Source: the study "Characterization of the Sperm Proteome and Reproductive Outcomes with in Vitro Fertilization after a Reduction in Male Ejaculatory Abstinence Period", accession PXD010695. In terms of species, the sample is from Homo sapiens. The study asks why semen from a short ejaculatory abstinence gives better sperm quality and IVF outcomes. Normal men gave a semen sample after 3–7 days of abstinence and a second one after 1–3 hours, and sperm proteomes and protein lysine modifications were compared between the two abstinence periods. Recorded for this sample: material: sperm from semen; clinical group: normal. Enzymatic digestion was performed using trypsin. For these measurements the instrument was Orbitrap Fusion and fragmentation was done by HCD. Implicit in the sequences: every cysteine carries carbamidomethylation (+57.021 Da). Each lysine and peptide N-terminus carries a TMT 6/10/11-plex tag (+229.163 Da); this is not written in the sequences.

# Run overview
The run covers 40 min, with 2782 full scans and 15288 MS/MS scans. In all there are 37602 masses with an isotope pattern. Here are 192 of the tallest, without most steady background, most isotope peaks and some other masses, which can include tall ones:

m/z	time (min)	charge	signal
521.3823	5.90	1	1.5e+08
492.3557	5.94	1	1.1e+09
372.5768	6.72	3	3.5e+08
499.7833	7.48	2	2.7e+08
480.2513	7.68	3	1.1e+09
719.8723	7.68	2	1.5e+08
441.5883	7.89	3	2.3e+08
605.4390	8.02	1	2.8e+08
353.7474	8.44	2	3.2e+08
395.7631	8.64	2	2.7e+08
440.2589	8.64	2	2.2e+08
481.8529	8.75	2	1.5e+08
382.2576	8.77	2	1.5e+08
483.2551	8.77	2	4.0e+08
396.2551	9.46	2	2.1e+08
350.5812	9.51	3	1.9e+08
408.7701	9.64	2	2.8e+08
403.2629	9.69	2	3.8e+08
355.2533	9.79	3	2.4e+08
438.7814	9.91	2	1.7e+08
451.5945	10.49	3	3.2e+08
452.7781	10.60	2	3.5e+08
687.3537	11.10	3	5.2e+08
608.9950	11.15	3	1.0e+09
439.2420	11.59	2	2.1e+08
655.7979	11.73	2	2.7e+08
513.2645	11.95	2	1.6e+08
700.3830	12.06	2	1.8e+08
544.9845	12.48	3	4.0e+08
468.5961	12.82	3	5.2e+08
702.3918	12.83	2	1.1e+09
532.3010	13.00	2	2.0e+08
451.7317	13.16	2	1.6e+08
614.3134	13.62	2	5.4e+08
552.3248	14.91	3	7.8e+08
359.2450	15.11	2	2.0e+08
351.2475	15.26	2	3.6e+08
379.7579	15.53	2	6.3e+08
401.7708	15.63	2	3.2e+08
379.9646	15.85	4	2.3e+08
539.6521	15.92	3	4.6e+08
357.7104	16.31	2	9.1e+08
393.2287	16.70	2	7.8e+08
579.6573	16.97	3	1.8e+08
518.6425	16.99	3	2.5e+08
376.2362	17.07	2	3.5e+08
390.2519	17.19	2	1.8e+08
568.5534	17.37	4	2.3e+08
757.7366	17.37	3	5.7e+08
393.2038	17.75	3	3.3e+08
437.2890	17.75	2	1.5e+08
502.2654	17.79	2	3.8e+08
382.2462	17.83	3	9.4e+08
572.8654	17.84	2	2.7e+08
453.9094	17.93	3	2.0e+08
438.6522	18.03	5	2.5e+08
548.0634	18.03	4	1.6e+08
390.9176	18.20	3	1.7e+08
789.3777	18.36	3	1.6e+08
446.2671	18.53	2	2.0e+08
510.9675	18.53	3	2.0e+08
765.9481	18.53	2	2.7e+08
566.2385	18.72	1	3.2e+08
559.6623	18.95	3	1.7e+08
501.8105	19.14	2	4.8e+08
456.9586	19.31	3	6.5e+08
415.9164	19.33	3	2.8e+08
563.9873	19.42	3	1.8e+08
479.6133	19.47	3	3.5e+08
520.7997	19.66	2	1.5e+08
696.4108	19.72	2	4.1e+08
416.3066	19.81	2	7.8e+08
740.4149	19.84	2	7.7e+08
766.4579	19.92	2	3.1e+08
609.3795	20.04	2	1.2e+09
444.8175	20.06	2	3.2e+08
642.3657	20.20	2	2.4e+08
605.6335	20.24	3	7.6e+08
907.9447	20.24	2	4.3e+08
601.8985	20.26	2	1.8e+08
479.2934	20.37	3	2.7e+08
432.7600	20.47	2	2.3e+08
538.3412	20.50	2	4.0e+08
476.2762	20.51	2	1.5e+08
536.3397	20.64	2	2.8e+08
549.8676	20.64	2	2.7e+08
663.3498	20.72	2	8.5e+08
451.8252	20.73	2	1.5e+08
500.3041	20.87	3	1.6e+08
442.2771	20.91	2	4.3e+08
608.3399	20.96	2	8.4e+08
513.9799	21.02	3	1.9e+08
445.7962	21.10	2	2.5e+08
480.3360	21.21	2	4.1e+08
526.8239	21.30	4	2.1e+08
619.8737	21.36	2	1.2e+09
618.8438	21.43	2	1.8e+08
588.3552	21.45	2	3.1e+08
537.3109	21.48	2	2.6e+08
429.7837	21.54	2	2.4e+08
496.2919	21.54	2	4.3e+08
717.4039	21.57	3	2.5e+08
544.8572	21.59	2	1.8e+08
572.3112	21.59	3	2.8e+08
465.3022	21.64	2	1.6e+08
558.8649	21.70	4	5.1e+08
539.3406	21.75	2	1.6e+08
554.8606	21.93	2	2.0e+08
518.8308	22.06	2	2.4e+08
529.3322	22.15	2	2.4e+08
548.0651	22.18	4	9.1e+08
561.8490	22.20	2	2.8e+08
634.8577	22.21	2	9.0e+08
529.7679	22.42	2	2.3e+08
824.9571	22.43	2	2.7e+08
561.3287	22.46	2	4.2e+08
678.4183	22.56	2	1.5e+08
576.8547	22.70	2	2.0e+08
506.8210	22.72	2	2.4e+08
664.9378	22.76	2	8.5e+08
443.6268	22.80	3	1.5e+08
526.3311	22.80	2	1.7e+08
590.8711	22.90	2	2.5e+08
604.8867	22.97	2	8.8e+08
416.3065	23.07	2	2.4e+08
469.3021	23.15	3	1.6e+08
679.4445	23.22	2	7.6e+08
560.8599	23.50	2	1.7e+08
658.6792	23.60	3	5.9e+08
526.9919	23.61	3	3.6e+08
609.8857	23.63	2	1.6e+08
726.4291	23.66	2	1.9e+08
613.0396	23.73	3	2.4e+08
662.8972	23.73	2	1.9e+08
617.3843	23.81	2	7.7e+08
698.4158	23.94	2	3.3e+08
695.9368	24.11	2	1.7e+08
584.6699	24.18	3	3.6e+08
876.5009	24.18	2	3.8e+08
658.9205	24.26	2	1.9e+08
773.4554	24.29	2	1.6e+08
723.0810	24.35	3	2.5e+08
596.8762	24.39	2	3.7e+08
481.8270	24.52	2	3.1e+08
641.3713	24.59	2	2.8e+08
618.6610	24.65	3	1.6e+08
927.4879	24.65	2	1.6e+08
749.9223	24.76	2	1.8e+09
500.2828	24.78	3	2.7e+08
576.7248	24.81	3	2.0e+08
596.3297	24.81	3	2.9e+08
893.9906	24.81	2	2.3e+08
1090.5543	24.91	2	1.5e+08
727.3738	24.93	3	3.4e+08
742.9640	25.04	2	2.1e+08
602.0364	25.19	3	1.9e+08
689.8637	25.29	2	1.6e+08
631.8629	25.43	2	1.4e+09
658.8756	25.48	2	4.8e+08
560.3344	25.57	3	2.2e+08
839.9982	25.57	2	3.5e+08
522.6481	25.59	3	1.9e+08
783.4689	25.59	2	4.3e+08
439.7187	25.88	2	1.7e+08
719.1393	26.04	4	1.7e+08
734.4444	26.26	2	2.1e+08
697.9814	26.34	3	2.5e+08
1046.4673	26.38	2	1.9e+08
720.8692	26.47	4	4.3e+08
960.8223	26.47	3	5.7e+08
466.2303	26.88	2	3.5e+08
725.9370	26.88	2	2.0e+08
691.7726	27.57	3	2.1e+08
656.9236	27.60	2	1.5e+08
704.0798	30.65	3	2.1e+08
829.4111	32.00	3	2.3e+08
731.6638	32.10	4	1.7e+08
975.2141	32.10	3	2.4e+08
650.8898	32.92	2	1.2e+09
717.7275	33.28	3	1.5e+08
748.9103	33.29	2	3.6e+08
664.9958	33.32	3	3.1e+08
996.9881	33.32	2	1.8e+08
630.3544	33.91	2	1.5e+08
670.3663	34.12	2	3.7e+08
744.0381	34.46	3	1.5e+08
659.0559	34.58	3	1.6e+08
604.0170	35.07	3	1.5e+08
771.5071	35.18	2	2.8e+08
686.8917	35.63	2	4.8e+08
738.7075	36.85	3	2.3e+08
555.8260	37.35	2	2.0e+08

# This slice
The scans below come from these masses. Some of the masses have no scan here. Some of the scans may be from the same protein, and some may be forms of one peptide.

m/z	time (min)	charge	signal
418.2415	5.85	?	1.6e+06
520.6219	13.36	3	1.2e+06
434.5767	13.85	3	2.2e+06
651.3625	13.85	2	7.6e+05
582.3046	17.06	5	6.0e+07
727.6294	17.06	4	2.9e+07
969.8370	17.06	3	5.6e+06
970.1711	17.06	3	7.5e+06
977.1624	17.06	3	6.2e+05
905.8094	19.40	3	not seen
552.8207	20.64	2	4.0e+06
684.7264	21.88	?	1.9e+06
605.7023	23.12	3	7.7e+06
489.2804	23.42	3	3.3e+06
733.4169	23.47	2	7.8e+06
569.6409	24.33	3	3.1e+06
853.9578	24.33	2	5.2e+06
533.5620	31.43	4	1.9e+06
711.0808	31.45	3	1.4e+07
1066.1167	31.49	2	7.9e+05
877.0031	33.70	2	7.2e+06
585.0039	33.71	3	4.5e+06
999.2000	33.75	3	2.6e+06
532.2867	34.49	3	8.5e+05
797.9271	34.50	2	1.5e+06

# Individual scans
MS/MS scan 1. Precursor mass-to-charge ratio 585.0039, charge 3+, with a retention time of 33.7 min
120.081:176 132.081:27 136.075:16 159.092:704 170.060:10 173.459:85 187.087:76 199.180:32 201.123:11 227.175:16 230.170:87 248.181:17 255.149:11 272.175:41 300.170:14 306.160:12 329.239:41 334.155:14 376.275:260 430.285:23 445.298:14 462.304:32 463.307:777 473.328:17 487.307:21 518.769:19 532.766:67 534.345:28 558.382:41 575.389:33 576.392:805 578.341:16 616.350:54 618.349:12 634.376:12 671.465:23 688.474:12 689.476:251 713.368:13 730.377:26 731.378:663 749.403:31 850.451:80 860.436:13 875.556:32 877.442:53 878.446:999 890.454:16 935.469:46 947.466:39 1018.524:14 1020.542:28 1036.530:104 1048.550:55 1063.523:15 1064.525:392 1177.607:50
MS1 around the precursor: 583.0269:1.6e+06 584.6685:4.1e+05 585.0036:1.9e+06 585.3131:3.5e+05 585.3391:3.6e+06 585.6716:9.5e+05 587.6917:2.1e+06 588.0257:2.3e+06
Assignments:
120.081,Imm-F
159.092,Imm-W
199.180,int. IL-28
201.123,int. LS
227.175,int. IL
230.170,whole tag
272.175,int. WI-28
300.170,int. WI
306.160,int. FW-28
329.239,b1
334.155,int. FW
376.275,y1
430.285,b2
445.298,y2-18
463.307,y2
487.307,b3
558.382,y3-18
576.392,y3
616.350,b4
671.465,y4-18
689.476,y4
713.368,b5-18
731.378,b5
850.451,a6
860.436,b6-18
875.556,y5
878.446,b6
1036.530,a7
1064.525,b7
1177.607,b8
Candidates:
1. VTGEDFWILSK 0.99

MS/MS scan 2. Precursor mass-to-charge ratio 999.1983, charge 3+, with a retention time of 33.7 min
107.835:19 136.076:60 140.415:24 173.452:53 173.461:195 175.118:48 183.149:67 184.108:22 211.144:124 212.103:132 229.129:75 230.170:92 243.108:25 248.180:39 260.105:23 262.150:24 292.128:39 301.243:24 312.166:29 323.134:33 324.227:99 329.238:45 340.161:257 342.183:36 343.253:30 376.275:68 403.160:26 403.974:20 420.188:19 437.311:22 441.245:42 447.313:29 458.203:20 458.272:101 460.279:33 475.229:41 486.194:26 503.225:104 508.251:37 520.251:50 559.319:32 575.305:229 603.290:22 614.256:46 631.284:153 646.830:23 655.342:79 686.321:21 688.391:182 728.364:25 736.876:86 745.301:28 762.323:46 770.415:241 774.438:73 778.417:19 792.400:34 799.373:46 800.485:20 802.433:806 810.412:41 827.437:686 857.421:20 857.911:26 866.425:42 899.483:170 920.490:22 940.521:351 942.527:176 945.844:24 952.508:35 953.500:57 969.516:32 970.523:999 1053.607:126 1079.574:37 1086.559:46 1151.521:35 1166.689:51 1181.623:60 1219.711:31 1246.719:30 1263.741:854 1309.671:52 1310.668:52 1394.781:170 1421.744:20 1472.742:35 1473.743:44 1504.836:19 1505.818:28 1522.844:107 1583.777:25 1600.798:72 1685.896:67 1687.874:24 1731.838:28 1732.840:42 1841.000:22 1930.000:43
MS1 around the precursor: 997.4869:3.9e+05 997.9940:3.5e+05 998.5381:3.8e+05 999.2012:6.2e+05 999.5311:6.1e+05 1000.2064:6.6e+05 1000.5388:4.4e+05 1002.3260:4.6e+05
Assignments:
136.076,Imm-Y
175.118,y1
183.149,int. PL-28
184.108,int. NP-28
211.144,int. PL
212.103,int. NP
230.170,whole tag
243.108,int. NQ
260.105,int. QM
262.150,y2
292.128,int. QY
301.243,a1
324.227,int. PLL
329.238,b1
340.161,int. PNQ
342.183,int. MPL
420.188,int. QYQ
437.311,int. PLLL
441.245,y4-17
458.272,y4
460.279,b2
503.225,int. PNQY
508.251,int. PAPNQ
559.319,y5
575.305,b3
631.284,int. PNQYQ
688.391,b4
762.323,int. PNQYQM
770.415,y7
774.438,a5
802.433,b5
810.412,y8-17
827.437,y8
899.483,b6
940.521,y9
942.527,a7
952.508,b7-18
953.500,b7-17
970.523,b7
1053.607,y10
1166.689,y11
1181.623,b9
1246.719,y12-17
1263.741,y12
1309.671,b10
1310.668,b10 isotope
1394.781,y13
1472.742,b11
1473.743,b11 isotope
1504.836,y14-18
1505.818,y14-17
1522.844,y14
1583.777,b12-17
1600.798,b12
1685.896,y15
1731.838,b13
1732.840,b13 isotope
Candidates:
1. VMDLNPAPNQYQMPLLLGPNTPVSR isolated at M+1 0.99

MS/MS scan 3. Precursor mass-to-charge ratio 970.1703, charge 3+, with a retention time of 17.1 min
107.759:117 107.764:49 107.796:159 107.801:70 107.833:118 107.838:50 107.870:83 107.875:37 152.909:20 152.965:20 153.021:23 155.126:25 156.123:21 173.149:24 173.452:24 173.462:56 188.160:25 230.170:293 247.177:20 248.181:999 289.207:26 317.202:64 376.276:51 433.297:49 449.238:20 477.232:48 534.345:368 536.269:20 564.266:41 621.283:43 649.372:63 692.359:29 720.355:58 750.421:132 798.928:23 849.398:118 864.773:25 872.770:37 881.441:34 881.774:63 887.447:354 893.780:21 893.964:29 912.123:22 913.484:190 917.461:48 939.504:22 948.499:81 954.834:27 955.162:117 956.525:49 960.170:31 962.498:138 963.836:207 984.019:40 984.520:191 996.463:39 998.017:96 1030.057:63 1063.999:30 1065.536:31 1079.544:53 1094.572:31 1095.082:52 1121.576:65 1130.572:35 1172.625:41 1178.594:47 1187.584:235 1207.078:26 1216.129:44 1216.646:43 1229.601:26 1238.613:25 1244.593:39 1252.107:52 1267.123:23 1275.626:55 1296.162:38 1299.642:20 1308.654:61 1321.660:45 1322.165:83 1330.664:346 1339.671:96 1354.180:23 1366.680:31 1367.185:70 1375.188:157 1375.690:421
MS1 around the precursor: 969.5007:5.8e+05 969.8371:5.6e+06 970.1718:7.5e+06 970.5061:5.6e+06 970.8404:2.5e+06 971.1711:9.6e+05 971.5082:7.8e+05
Assignments:
230.170,whole tag
376.276,y1
433.297,y2
534.345,y3
649.372,y4
692.359,int. KSCS
750.421,y5
893.964,b13^2+
913.484,y6
962.498,b14^2+
963.836,precursor-18^3+
984.520,y7
998.017,b15^2+
1079.544,b16^2+
1121.576,y8
1178.594,y9
1187.584,b18^2+
1229.601,b19-17^2+
1366.680,y11
Candidates:
1. TKSCSGVEFSTSGHAYTDTGK isolated at M+1 0.99

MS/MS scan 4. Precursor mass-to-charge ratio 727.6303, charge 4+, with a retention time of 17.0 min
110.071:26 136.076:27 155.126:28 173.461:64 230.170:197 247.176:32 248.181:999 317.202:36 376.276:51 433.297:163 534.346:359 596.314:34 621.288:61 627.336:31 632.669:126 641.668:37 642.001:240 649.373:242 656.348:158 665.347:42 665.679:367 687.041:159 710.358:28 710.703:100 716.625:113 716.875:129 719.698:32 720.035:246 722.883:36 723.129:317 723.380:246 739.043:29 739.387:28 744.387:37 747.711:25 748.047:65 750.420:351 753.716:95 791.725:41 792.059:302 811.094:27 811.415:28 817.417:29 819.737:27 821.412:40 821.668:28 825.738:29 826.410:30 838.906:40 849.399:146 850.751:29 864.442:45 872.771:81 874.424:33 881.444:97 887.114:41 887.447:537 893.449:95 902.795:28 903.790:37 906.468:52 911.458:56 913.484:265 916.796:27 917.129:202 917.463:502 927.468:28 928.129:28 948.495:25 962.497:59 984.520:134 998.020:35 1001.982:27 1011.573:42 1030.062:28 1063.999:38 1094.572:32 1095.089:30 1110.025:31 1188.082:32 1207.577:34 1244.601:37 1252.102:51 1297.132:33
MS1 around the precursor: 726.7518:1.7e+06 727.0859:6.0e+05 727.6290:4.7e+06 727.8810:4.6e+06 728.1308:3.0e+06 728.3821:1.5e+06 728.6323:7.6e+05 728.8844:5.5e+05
Assignments:
110.071,Imm-H
136.076,Imm-Y
230.170,whole tag
376.276,y1
433.297,y2
534.346,y3
642.001,b14^3+
649.373,y4
665.679,b15^3+
720.035,b16^3+
723.129,precursor-18^4+
723.380,precursor-17^4+
750.420,y5
753.716,b17^3+
792.059,b18^3+
825.738,b19^3+
913.484,y6
962.497,b14^2+
984.520,y7
998.020,b15^2+
Candidates:
1. TKSCSGVEFSTSGHAYTDTGK 0.90

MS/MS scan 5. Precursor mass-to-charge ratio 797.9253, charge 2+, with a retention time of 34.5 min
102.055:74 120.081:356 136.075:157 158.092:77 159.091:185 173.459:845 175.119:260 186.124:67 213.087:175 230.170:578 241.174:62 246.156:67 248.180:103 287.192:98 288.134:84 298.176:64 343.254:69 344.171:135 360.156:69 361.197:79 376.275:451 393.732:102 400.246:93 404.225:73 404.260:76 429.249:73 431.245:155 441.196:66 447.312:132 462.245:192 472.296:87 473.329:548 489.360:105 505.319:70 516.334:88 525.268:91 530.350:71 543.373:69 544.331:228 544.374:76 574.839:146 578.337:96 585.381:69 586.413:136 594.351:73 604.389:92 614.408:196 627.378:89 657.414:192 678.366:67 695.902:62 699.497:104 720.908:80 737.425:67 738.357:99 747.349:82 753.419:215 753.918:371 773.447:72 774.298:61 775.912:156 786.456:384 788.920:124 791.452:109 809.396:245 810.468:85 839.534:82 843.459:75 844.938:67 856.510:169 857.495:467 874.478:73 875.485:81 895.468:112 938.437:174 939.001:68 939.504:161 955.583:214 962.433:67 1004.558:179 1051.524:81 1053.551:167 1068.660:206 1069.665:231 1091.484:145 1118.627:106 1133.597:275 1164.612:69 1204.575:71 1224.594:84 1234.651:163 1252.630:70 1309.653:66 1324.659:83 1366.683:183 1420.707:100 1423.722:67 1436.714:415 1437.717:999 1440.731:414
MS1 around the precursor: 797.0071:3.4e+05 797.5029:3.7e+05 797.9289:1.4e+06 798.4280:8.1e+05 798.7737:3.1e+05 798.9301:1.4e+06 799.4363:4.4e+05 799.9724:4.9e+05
Assignments:
102.055,Imm-E
120.081,Imm-F
158.092,y1-17
159.091,Imm-W
175.119,y1
230.170,whole tag
287.192,b1
344.171,y2-17
361.197,y2
431.245,b3
462.245,y3
516.334,a4
544.331,b4
657.414,b5
738.357,y5
786.456,b6
788.920,precursor-18^2+
809.396,y6
857.495,b7
938.437,y7
1004.558,b8
1051.524,y8
1133.597,b9
1164.612,y9
1234.651,b10
Candidates:
1. GGSLIEAFETWR 0.99

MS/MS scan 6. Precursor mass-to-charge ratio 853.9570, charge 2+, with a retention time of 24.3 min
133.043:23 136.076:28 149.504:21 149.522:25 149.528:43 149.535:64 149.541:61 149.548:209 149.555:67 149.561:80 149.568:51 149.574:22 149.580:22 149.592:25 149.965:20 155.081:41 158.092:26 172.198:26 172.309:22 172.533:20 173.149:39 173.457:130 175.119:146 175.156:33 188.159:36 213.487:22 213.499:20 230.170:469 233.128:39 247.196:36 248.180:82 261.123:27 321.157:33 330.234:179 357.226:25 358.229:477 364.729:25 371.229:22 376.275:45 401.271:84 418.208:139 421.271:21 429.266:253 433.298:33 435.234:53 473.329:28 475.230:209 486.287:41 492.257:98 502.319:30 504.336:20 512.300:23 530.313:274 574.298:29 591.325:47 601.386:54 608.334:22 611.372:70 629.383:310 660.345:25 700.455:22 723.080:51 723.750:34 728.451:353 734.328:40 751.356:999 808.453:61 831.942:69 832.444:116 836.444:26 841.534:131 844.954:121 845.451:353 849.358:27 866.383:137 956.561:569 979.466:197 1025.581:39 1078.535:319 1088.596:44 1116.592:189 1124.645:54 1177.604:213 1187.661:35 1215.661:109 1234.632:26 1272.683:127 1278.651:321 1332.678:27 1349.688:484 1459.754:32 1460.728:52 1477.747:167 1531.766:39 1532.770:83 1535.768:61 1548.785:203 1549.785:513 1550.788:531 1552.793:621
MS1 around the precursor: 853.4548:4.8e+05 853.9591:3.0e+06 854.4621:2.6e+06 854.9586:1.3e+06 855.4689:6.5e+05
Assignments:
133.043,Imm-C(cam)
136.076,Imm-Y
155.081,int. GP
158.092,y1-17
175.119,y1
230.170,whole tag
233.128,int. PY-28
261.123,int. PY
321.157,y2-17
330.234,a1
358.229,b1
371.229,int. ATVV
401.271,a2
418.208,y3-17
429.266,b2
435.234,y3
475.230,y4-17
492.257,y4
502.319,a3
512.300,b3-18
530.313,b3
574.298,y5-17
591.325,y5
601.386,a4
611.372,b4-18
629.383,b4
700.455,a5
728.451,b5
734.328,y6-17
751.356,y6
841.534,b6
844.954,precursor-18^2+
845.451,precursor-17^2+
849.358,y7-17
866.383,y7
956.561,b7
979.466,y8
1078.535,y9
1088.596,a8
1116.592,b8
1177.604,y10
1187.661,a9
1215.661,b9
1272.683,b10
1278.651,y11
1349.688,y12
Candidates:
1. QATVVLN[Deamidated]CVGPYR 0.99

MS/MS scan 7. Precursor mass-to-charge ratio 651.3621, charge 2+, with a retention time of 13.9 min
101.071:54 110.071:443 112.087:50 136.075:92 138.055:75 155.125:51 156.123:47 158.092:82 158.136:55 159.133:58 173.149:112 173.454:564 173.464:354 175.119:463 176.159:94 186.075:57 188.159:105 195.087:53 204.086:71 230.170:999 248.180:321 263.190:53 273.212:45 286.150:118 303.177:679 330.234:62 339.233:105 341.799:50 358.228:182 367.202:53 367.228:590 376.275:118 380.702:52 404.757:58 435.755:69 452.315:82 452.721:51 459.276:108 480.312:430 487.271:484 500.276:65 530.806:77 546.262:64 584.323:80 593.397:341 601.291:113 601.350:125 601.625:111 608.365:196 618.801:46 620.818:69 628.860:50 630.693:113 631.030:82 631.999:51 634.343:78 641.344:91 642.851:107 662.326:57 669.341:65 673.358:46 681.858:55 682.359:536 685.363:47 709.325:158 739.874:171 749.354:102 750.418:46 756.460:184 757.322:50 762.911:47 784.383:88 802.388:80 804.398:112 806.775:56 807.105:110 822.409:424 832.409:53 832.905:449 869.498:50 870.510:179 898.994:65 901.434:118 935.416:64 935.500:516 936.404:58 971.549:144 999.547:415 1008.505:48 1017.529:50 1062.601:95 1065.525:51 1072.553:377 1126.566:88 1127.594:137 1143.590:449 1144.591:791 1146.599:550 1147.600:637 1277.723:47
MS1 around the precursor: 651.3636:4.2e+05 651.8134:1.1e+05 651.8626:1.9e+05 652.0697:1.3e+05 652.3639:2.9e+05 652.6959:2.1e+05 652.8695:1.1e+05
Assignments:
101.071,Imm-Q
110.071,Imm-H
112.087,Imm-R-17
136.075,Imm-Y
158.092,y1-17
175.119,y1
230.170,whole tag
286.150,y2-17
303.177,y2
339.233,a1
367.228,b1
435.755,b5^2+
452.315,a2
480.312,b2
500.276,b6^2+
546.262,y4
593.397,b3
642.851,precursor-17^2+
709.325,y5
756.460,b4
804.398,y6-18
822.409,y6
870.510,b5
935.500,y7
971.549,a6
999.547,b6
1127.594,b7
Candidates:
1. HILYNEQR 0.99

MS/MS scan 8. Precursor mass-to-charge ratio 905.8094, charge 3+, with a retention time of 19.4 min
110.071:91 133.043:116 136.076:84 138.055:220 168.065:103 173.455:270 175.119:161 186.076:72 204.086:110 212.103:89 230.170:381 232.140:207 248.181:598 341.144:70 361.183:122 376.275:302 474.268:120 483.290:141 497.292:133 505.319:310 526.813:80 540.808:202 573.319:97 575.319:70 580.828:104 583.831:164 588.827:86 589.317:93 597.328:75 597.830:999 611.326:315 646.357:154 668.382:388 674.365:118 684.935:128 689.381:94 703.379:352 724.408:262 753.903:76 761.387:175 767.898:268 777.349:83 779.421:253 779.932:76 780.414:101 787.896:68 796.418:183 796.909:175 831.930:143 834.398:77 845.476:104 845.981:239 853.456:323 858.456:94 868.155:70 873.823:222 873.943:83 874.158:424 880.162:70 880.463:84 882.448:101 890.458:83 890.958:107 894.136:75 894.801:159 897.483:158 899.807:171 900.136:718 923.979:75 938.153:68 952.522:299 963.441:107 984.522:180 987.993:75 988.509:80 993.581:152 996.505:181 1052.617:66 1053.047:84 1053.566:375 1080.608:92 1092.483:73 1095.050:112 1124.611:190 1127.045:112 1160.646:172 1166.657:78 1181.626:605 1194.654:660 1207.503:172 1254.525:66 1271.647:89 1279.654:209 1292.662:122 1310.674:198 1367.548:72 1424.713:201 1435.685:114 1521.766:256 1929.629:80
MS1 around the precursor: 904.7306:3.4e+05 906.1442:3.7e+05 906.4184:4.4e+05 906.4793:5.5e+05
Assignments:
110.071,Imm-H
136.076,Imm-Y
175.119,y1
212.103,int. NP
230.170,whole tag
232.140,y2
341.144,int. PNE
361.183,y3
474.268,y4
497.292,b5^2+
540.808,b6^2+
588.827,b7-18^2+
589.317,b7-17^2+
597.830,b7^2+
611.326,y5
646.357,b8^2+
703.379,b9^2+
724.408,y6
761.387,y14^2+
767.898,b10^2+
787.896,b11-17^2+
796.418,b11^2+
831.930,b12^2+
853.456,y7
873.943,b13-17^2+
882.448,b13^2+
899.807,precursor-18^3+
900.136,precursor-17^3+
952.522,y8
987.993,b15-17^2+
993.581,b5
996.505,b15^2+
1052.617,a6
1053.047,b16^2+
1053.566,y9
1080.608,b6
1124.611,y10
1166.657,a7
1181.626,y11
1194.654,b7
1292.662,y12-18
1310.674,y12
1424.713,y13
1521.766,y14
Candidates:
1. KGEGYSNPNEGATVEIHLEGR 0.99

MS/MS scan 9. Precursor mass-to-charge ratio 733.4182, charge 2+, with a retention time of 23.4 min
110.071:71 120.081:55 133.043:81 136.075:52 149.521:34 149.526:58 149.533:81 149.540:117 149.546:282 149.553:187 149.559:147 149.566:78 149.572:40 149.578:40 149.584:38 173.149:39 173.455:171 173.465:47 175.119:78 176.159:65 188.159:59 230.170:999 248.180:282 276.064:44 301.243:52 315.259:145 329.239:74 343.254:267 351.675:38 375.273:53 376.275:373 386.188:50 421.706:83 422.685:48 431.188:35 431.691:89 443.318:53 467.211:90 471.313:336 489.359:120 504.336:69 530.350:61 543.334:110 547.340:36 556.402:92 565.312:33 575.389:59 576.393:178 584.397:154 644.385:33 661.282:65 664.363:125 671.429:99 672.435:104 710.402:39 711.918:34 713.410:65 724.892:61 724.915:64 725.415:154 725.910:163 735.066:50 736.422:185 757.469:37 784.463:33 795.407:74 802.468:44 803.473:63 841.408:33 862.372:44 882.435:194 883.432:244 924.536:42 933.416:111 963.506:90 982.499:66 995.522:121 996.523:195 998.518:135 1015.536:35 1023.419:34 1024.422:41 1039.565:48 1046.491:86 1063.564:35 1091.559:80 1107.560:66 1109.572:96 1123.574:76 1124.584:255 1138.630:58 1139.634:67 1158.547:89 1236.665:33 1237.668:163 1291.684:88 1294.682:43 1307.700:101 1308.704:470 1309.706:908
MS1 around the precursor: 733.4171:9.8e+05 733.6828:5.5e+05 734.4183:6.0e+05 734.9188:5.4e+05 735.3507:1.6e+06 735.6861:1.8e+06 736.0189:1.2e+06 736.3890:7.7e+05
Assignments:
133.043,Imm-C(cam)
230.170,whole tag
315.259,a1
343.254,b1
376.275,y1
443.318,a2
471.313,b2
504.336,y2
556.402,a3
584.397,b3
664.363,y3
671.429,b4
784.463,b5-18
795.407,y4
802.468,b5
882.435,y5
995.522,y6
1123.574,y7
Candidates:
1. LQISMCQK 0.99

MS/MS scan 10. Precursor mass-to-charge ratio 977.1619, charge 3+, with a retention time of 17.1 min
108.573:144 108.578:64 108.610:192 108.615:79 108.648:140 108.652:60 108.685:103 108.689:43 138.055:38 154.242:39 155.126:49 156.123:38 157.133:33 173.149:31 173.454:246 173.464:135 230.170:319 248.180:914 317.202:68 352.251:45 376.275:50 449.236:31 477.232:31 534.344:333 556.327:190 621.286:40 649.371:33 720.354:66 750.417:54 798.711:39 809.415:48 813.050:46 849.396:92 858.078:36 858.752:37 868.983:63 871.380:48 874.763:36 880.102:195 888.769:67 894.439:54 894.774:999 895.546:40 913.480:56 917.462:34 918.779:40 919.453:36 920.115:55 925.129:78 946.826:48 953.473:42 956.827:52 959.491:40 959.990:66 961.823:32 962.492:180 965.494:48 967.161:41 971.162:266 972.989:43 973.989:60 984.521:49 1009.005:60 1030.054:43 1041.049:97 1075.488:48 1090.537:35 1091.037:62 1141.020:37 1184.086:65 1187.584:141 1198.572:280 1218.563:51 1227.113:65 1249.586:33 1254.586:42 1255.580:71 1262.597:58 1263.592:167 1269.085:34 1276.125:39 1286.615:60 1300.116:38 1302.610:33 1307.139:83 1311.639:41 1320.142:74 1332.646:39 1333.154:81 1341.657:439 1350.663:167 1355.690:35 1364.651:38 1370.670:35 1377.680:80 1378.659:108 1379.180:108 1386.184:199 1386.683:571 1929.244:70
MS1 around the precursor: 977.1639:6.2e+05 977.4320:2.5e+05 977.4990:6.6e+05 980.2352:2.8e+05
Assignments:
230.170,whole tag
376.275,y1
534.344,y3
649.371,y4
750.417,y5
913.480,y6
971.162,precursor-18^3+
984.521,y7
1009.005,b15^2+
1090.537,b16^2+
1091.037,b16^2+ isotope
1198.572,b18^2+
1269.085,b20-17^2+
1300.116,y20^2+
Candidates:
1. TKSCSGVEFSTSGHAYTDTGK with a sodium ion in place of a proton (+21.982 Da) (unlocalised) 0.40

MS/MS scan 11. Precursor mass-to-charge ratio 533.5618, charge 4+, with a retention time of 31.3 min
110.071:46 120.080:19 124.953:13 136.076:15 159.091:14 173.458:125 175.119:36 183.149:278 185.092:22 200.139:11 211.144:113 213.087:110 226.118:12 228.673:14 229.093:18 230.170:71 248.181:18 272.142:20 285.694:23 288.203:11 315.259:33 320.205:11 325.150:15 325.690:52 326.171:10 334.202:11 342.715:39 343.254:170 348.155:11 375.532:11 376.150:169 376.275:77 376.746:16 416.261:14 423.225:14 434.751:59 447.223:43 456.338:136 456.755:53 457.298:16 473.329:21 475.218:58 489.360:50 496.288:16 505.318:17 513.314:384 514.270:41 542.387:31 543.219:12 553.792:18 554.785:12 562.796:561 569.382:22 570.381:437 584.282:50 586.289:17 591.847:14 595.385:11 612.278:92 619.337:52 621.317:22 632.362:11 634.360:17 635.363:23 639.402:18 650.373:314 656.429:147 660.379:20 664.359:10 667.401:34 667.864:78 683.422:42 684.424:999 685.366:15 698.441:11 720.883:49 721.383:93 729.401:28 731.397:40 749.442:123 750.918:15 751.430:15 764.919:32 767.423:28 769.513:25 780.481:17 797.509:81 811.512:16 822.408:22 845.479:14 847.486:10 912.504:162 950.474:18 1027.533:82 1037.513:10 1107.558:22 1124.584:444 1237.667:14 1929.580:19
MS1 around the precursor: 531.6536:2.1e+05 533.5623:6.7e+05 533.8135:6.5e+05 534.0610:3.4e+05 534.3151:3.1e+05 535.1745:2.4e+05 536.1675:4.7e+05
Assignments:
110.071,Imm-H
136.076,Imm-Y
175.119,y1
183.149,int. LP-28
185.092,int. PD-28
211.144,int. LP
213.087,int. PD
226.118,int. PQ
229.093,int. NN
230.170,whole tag
288.203,y2
315.259,a1
325.690,y5^2+
326.171,int. LPD
343.254,b1
375.532,y9^3+
376.150,int. PDY
416.261,y3
423.225,int. PLPD
456.338,b2
456.755,y7^2+
475.218,int. PDYV
496.288,y4-17
513.314,y4
514.270,y8^2+
542.387,a3
553.792,y9-18^2+
562.796,y9^2+
570.381,b3
586.289,int. PLPDY
612.278,int. PDYVH
619.337,y10^2+
650.373,y5
656.429,a4
667.401,b4-17
667.864,y11^2+
684.424,b4
749.442,y6
769.513,a5
780.481,b5-17
797.509,b5
912.504,y7
1027.533,y8
1107.558,y9-17
1124.584,y9
1237.667,y10
Candidates:
1. LLNNLPLPDYVHPQLR 0.99

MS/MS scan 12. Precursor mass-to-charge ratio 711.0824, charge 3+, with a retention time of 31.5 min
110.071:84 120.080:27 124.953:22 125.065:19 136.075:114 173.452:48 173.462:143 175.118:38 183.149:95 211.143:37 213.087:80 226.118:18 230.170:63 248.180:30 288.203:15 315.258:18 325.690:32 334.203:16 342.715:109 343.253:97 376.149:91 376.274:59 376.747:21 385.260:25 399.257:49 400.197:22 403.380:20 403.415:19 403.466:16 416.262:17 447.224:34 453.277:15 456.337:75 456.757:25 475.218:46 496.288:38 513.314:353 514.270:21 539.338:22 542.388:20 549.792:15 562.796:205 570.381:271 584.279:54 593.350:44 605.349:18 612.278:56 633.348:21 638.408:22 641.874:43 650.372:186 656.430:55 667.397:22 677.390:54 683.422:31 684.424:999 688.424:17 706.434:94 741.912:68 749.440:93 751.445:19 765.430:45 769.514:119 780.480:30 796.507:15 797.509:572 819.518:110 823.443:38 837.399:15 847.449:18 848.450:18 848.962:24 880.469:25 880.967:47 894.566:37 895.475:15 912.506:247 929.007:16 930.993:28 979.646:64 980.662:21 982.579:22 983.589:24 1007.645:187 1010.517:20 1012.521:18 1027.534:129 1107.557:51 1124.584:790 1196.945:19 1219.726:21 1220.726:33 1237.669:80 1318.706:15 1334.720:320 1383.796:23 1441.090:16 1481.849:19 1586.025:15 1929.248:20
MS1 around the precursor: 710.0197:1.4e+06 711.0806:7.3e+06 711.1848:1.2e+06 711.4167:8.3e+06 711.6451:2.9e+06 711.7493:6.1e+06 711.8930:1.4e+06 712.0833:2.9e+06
The same neutral mass as scan 11, in a different charge state and at about the same time. Shared peaks include that scan's y6, y7, y7^2+, y8, y8^2+, y9, y9^2+ and y10.
Assignments:
110.071,Imm-H
136.075,Imm-Y
175.118,y1
183.149,int. LP-28
211.143,int. LP
213.087,int. PD
226.118,int. PQ
230.170,whole tag
288.203,y2
315.258,a1
325.690,y5^2+
343.253,b1
376.149,int. PDY
400.197,int. YVH
416.262,y3
456.337,b2
456.757,y7^2+
475.218,int. PDYV
496.288,y4-17
513.314,y4
514.270,y8^2+
542.388,a3
562.796,y9^2+
570.381,b3
612.278,int. PDYVH
633.348,y5-17
650.372,y5
656.430,a4
667.397,b4-17
684.424,b4
749.440,y6
769.514,a5
780.480,b5-17
797.509,b5
894.566,b6
895.475,y7-17
912.506,y7
979.646,a7
1007.645,b7
1027.534,y8
1107.557,y9-17
1124.584,y9
1219.726,b9
1237.669,y10
1334.720,y11
1481.849,b11
Candidates:
1. LLNNLPLPDYVHPQLR 0.99
Likely also present: YISLIYTNYEAGKDDYVK (4+, m/z 711.39): y1 376.274, b3 593.350, y3 638.408, b4 706.434, b5 819.518, b6 982.579

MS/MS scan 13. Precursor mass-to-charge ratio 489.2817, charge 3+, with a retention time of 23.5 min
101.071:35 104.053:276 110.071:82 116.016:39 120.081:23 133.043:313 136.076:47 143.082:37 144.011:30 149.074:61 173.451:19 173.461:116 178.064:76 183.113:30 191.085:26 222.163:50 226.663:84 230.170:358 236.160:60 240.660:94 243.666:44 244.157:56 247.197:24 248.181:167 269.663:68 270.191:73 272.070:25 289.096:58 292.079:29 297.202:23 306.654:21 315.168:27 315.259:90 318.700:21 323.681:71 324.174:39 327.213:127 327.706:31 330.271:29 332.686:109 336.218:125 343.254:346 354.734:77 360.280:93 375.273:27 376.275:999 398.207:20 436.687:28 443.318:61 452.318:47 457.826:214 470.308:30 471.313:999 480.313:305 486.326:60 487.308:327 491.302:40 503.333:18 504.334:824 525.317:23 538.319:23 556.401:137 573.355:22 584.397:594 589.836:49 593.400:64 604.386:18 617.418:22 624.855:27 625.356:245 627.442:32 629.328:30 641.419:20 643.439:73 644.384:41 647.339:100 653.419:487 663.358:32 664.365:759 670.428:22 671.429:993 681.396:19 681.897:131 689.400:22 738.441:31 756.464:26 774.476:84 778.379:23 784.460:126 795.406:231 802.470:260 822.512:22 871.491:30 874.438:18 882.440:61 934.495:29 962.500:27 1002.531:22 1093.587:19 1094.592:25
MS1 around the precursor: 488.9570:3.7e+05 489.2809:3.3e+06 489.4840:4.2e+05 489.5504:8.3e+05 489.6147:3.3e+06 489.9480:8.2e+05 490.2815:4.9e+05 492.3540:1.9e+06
The same neutral mass as scan 9, in a different charge state and at about the same time. Shared peaks include scan 9's b3, b4, b5, y1, y2, y3, y4 and y5.
Assignments:
101.071,Imm-Q
104.053,Imm-M
133.043,Imm-C(cam)
230.170,whole tag
244.157,y2-17^2+
289.096,int. CQ
292.079,int. MC
315.259,a1
324.174,y3-17^2+
332.686,y3^2+
343.254,b1
376.275,y1
398.207,y4^2+
443.318,a2
471.313,b2
486.326,y2-18
487.308,y2-17
504.334,y2
556.401,a3
584.397,b3
643.439,a4
647.339,y3-17
653.419,b4-18
664.365,y3
671.429,b4
774.476,a5
778.379,y4-17
784.460,b5-18
795.406,y4
802.470,b5
882.440,y5
962.500,b6
Candidates:
1. LQISMCQK 0.99

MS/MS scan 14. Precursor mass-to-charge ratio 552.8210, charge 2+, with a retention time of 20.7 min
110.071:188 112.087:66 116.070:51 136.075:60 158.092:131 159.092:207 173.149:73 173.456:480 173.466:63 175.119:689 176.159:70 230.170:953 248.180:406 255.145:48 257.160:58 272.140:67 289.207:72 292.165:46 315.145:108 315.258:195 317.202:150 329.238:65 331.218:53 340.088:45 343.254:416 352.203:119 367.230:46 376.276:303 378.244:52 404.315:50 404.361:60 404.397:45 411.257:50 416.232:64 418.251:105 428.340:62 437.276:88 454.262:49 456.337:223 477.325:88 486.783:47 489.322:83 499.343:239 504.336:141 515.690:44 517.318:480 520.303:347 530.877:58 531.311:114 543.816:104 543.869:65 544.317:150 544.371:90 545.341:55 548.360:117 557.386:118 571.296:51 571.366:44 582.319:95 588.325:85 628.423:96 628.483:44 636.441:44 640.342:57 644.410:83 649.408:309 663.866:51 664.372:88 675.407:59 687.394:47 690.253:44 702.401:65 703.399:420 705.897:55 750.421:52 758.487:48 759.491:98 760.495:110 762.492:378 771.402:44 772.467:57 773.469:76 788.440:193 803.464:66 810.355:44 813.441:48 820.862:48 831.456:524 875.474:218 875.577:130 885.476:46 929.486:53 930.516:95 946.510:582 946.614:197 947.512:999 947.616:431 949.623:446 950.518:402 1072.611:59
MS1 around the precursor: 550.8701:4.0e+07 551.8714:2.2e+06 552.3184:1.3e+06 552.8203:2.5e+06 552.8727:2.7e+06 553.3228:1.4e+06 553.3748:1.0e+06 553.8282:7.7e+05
Assignments:
112.087,Imm-R-17
158.092,y1-17
159.092,Imm-W
175.119,y1
230.170,whole tag
257.160,y2-17
289.207,a1
317.202,b1
418.251,b2
489.322,a3
517.318,b3
543.816,precursor-18^2+
571.296,y4-17
588.325,y4
675.407,a4
687.394,y5
703.399,b4
788.440,y6
803.464,a5
813.441,b5-18
831.456,b5
930.516,b6
Candidates:
1. STVWQVR 0.99

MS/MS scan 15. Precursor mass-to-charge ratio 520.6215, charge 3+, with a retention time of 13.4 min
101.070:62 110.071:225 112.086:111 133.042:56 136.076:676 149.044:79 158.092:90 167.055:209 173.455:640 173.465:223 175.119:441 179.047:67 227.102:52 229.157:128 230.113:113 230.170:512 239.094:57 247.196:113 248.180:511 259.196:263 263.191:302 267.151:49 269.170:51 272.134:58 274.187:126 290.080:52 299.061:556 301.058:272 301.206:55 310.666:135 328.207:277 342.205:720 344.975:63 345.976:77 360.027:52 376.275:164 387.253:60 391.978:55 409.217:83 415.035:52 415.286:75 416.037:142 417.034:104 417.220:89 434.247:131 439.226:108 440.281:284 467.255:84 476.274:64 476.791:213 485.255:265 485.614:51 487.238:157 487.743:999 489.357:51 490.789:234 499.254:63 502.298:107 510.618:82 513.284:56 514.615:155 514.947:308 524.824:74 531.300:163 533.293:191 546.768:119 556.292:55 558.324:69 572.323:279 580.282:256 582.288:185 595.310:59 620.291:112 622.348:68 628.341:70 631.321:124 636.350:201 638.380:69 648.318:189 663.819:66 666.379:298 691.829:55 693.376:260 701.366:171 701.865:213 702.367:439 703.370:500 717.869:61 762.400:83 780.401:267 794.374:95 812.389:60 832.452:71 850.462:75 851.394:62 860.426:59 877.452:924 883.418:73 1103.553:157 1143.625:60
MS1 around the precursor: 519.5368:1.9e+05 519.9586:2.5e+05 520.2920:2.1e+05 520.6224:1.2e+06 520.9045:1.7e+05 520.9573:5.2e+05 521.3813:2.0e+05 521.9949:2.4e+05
Assignments:
101.070,Imm-Q
112.086,Imm-R-17
136.076,Imm-Y
158.092,y1-17
175.119,y1
229.157,b2^2+
230.170,whole tag
269.170,b3-17^2+
272.134,y2-17
301.206,b1
342.205,b4^2+
417.220,y3
434.247,b6^2+
439.226,y7^2+
440.281,b2-17
490.789,b7^2+
514.615,precursor-18^3+
514.947,precursor-17^3+
572.323,b8^2+
580.282,y4
636.350,b9^2+
666.379,b4-17
780.401,y6
850.462,b6-17
860.426,y7-17
877.452,y7
1103.553,y9
1143.625,b8
Candidates:
1. ARPEPSIYQNR 0.99

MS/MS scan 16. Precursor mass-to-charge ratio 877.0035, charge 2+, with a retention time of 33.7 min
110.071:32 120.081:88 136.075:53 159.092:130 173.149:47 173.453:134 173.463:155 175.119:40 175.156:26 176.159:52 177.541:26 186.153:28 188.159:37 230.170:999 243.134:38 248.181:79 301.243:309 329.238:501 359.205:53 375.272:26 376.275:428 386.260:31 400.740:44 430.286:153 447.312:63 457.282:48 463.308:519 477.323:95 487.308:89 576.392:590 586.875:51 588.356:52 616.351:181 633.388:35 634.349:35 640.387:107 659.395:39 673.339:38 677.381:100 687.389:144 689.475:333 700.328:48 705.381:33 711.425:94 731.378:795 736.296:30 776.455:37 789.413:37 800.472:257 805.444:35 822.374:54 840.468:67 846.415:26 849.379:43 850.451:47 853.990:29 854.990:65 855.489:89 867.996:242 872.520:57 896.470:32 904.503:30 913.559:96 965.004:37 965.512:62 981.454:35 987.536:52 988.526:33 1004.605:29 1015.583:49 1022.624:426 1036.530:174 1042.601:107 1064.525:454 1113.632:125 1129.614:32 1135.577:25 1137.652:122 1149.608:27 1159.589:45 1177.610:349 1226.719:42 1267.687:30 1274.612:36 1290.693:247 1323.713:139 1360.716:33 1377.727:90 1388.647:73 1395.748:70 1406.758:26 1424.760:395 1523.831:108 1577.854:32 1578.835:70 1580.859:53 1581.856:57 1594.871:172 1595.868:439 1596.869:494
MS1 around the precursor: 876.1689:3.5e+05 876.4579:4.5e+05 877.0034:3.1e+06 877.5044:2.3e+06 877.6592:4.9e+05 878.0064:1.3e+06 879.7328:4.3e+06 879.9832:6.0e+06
Same neutral mass as scan 1, at another charge and at about the same time. Recurring here: scan 1's b4, b5, b7, b8, y1, y2, y3 and y4.
Assignments:
120.081,Imm-F
159.092,Imm-W
230.170,whole tag
301.243,a1
329.238,b1
376.275,y1
430.286,b2
463.308,y2
487.308,b3
576.392,y3
588.356,a4
616.351,b4
689.475,y4
731.378,b5
867.996,precursor-18^2+
1004.605,y6-18
1022.624,y6
1036.530,a7
1064.525,b7
1137.652,y7
1149.608,a8
1159.589,b8-18
1177.610,b8
1290.693,b9
1323.713,y9
1377.727,b10
1406.758,y10-18
1424.760,y10
Candidates:
1. VTGEDFWILSK 0.99

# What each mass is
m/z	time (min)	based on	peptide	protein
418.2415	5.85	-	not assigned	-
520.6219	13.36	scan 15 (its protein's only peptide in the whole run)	ARPEPSIYQNR	CIMAP1C (rests on one peptide)
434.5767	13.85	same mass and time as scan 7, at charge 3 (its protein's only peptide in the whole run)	HILYNEQR	STAT5A (or a close relative) (rests on one peptide)
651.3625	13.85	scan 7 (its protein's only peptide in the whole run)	HILYNEQR	STAT5A (or a close relative) (rests on one peptide)
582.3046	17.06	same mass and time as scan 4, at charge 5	TKSCSGVEFSTSGHAYTDTGK	VDAC3
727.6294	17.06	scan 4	TKSCSGVEFSTSGHAYTDTGK	VDAC3
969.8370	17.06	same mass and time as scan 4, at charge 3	TKSCSGVEFSTSGHAYTDTGK	VDAC3
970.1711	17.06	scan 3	TKSCSGVEFSTSGHAYTDTGK isolated at M+1	VDAC3
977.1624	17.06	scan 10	TKSCSGVEFSTSGHAYTDTGK plus a sodium ion in place of a proton (+21.982 Da), site not determined (only a guess)	VDAC3, if the peptide is right
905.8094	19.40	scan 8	KGEGYSNPNEGATVEIHLEGR	FKBP5
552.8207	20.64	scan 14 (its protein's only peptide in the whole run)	STVWQVR	DNAAF10 (rests on one peptide)
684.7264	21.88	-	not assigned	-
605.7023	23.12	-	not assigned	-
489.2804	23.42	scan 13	LQISMCQK	FKBP5
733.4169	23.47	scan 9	LQISMCQK	FKBP5
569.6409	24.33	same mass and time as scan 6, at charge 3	QATVVLN[Deamidated]CVGPYR	SCCPDH
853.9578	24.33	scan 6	QATVVLN[Deamidated]CVGPYR	SCCPDH
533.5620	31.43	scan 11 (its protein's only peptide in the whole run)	LLNNLPLPDYVHPQLR	ARMC12 (rests on one peptide)
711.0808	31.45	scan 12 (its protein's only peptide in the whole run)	LLNNLPLPDYVHPQLR	ARMC12 (rests on one peptide)
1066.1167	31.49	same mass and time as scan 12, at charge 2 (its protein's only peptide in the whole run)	LLNNLPLPDYVHPQLR	ARMC12 (rests on one peptide)
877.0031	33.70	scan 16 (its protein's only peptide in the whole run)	VTGEDFWILSK	LRRC34 (rests on one peptide)
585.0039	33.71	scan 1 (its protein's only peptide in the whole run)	VTGEDFWILSK	LRRC34 (rests on one peptide)
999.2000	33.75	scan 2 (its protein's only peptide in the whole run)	VMDLNPAPNQYQMPLLLGPNTPVSR isolated at M+1	CIMAP1C (rests on one peptide)
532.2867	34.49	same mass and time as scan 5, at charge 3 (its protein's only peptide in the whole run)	GGSLIEAFETWR	DPYS (rests on one peptide)
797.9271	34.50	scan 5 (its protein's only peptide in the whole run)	GGSLIEAFETWR	DPYS (rests on one peptide)

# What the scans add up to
- Scans 2 and 15: 2 peptides of Protein CIMAP1C (CIMAP1C, Q8IXM7). These scans cover residues 151-175 and 205-215 of its 274 residues.
- Scans 8, 9 and 13: 2 peptides of Peptidyl-prolyl cis-trans isomerase FKBP5 (FKBP5, Q13451). These scans cover residues 155-175 and 389-396 of its 457 residues.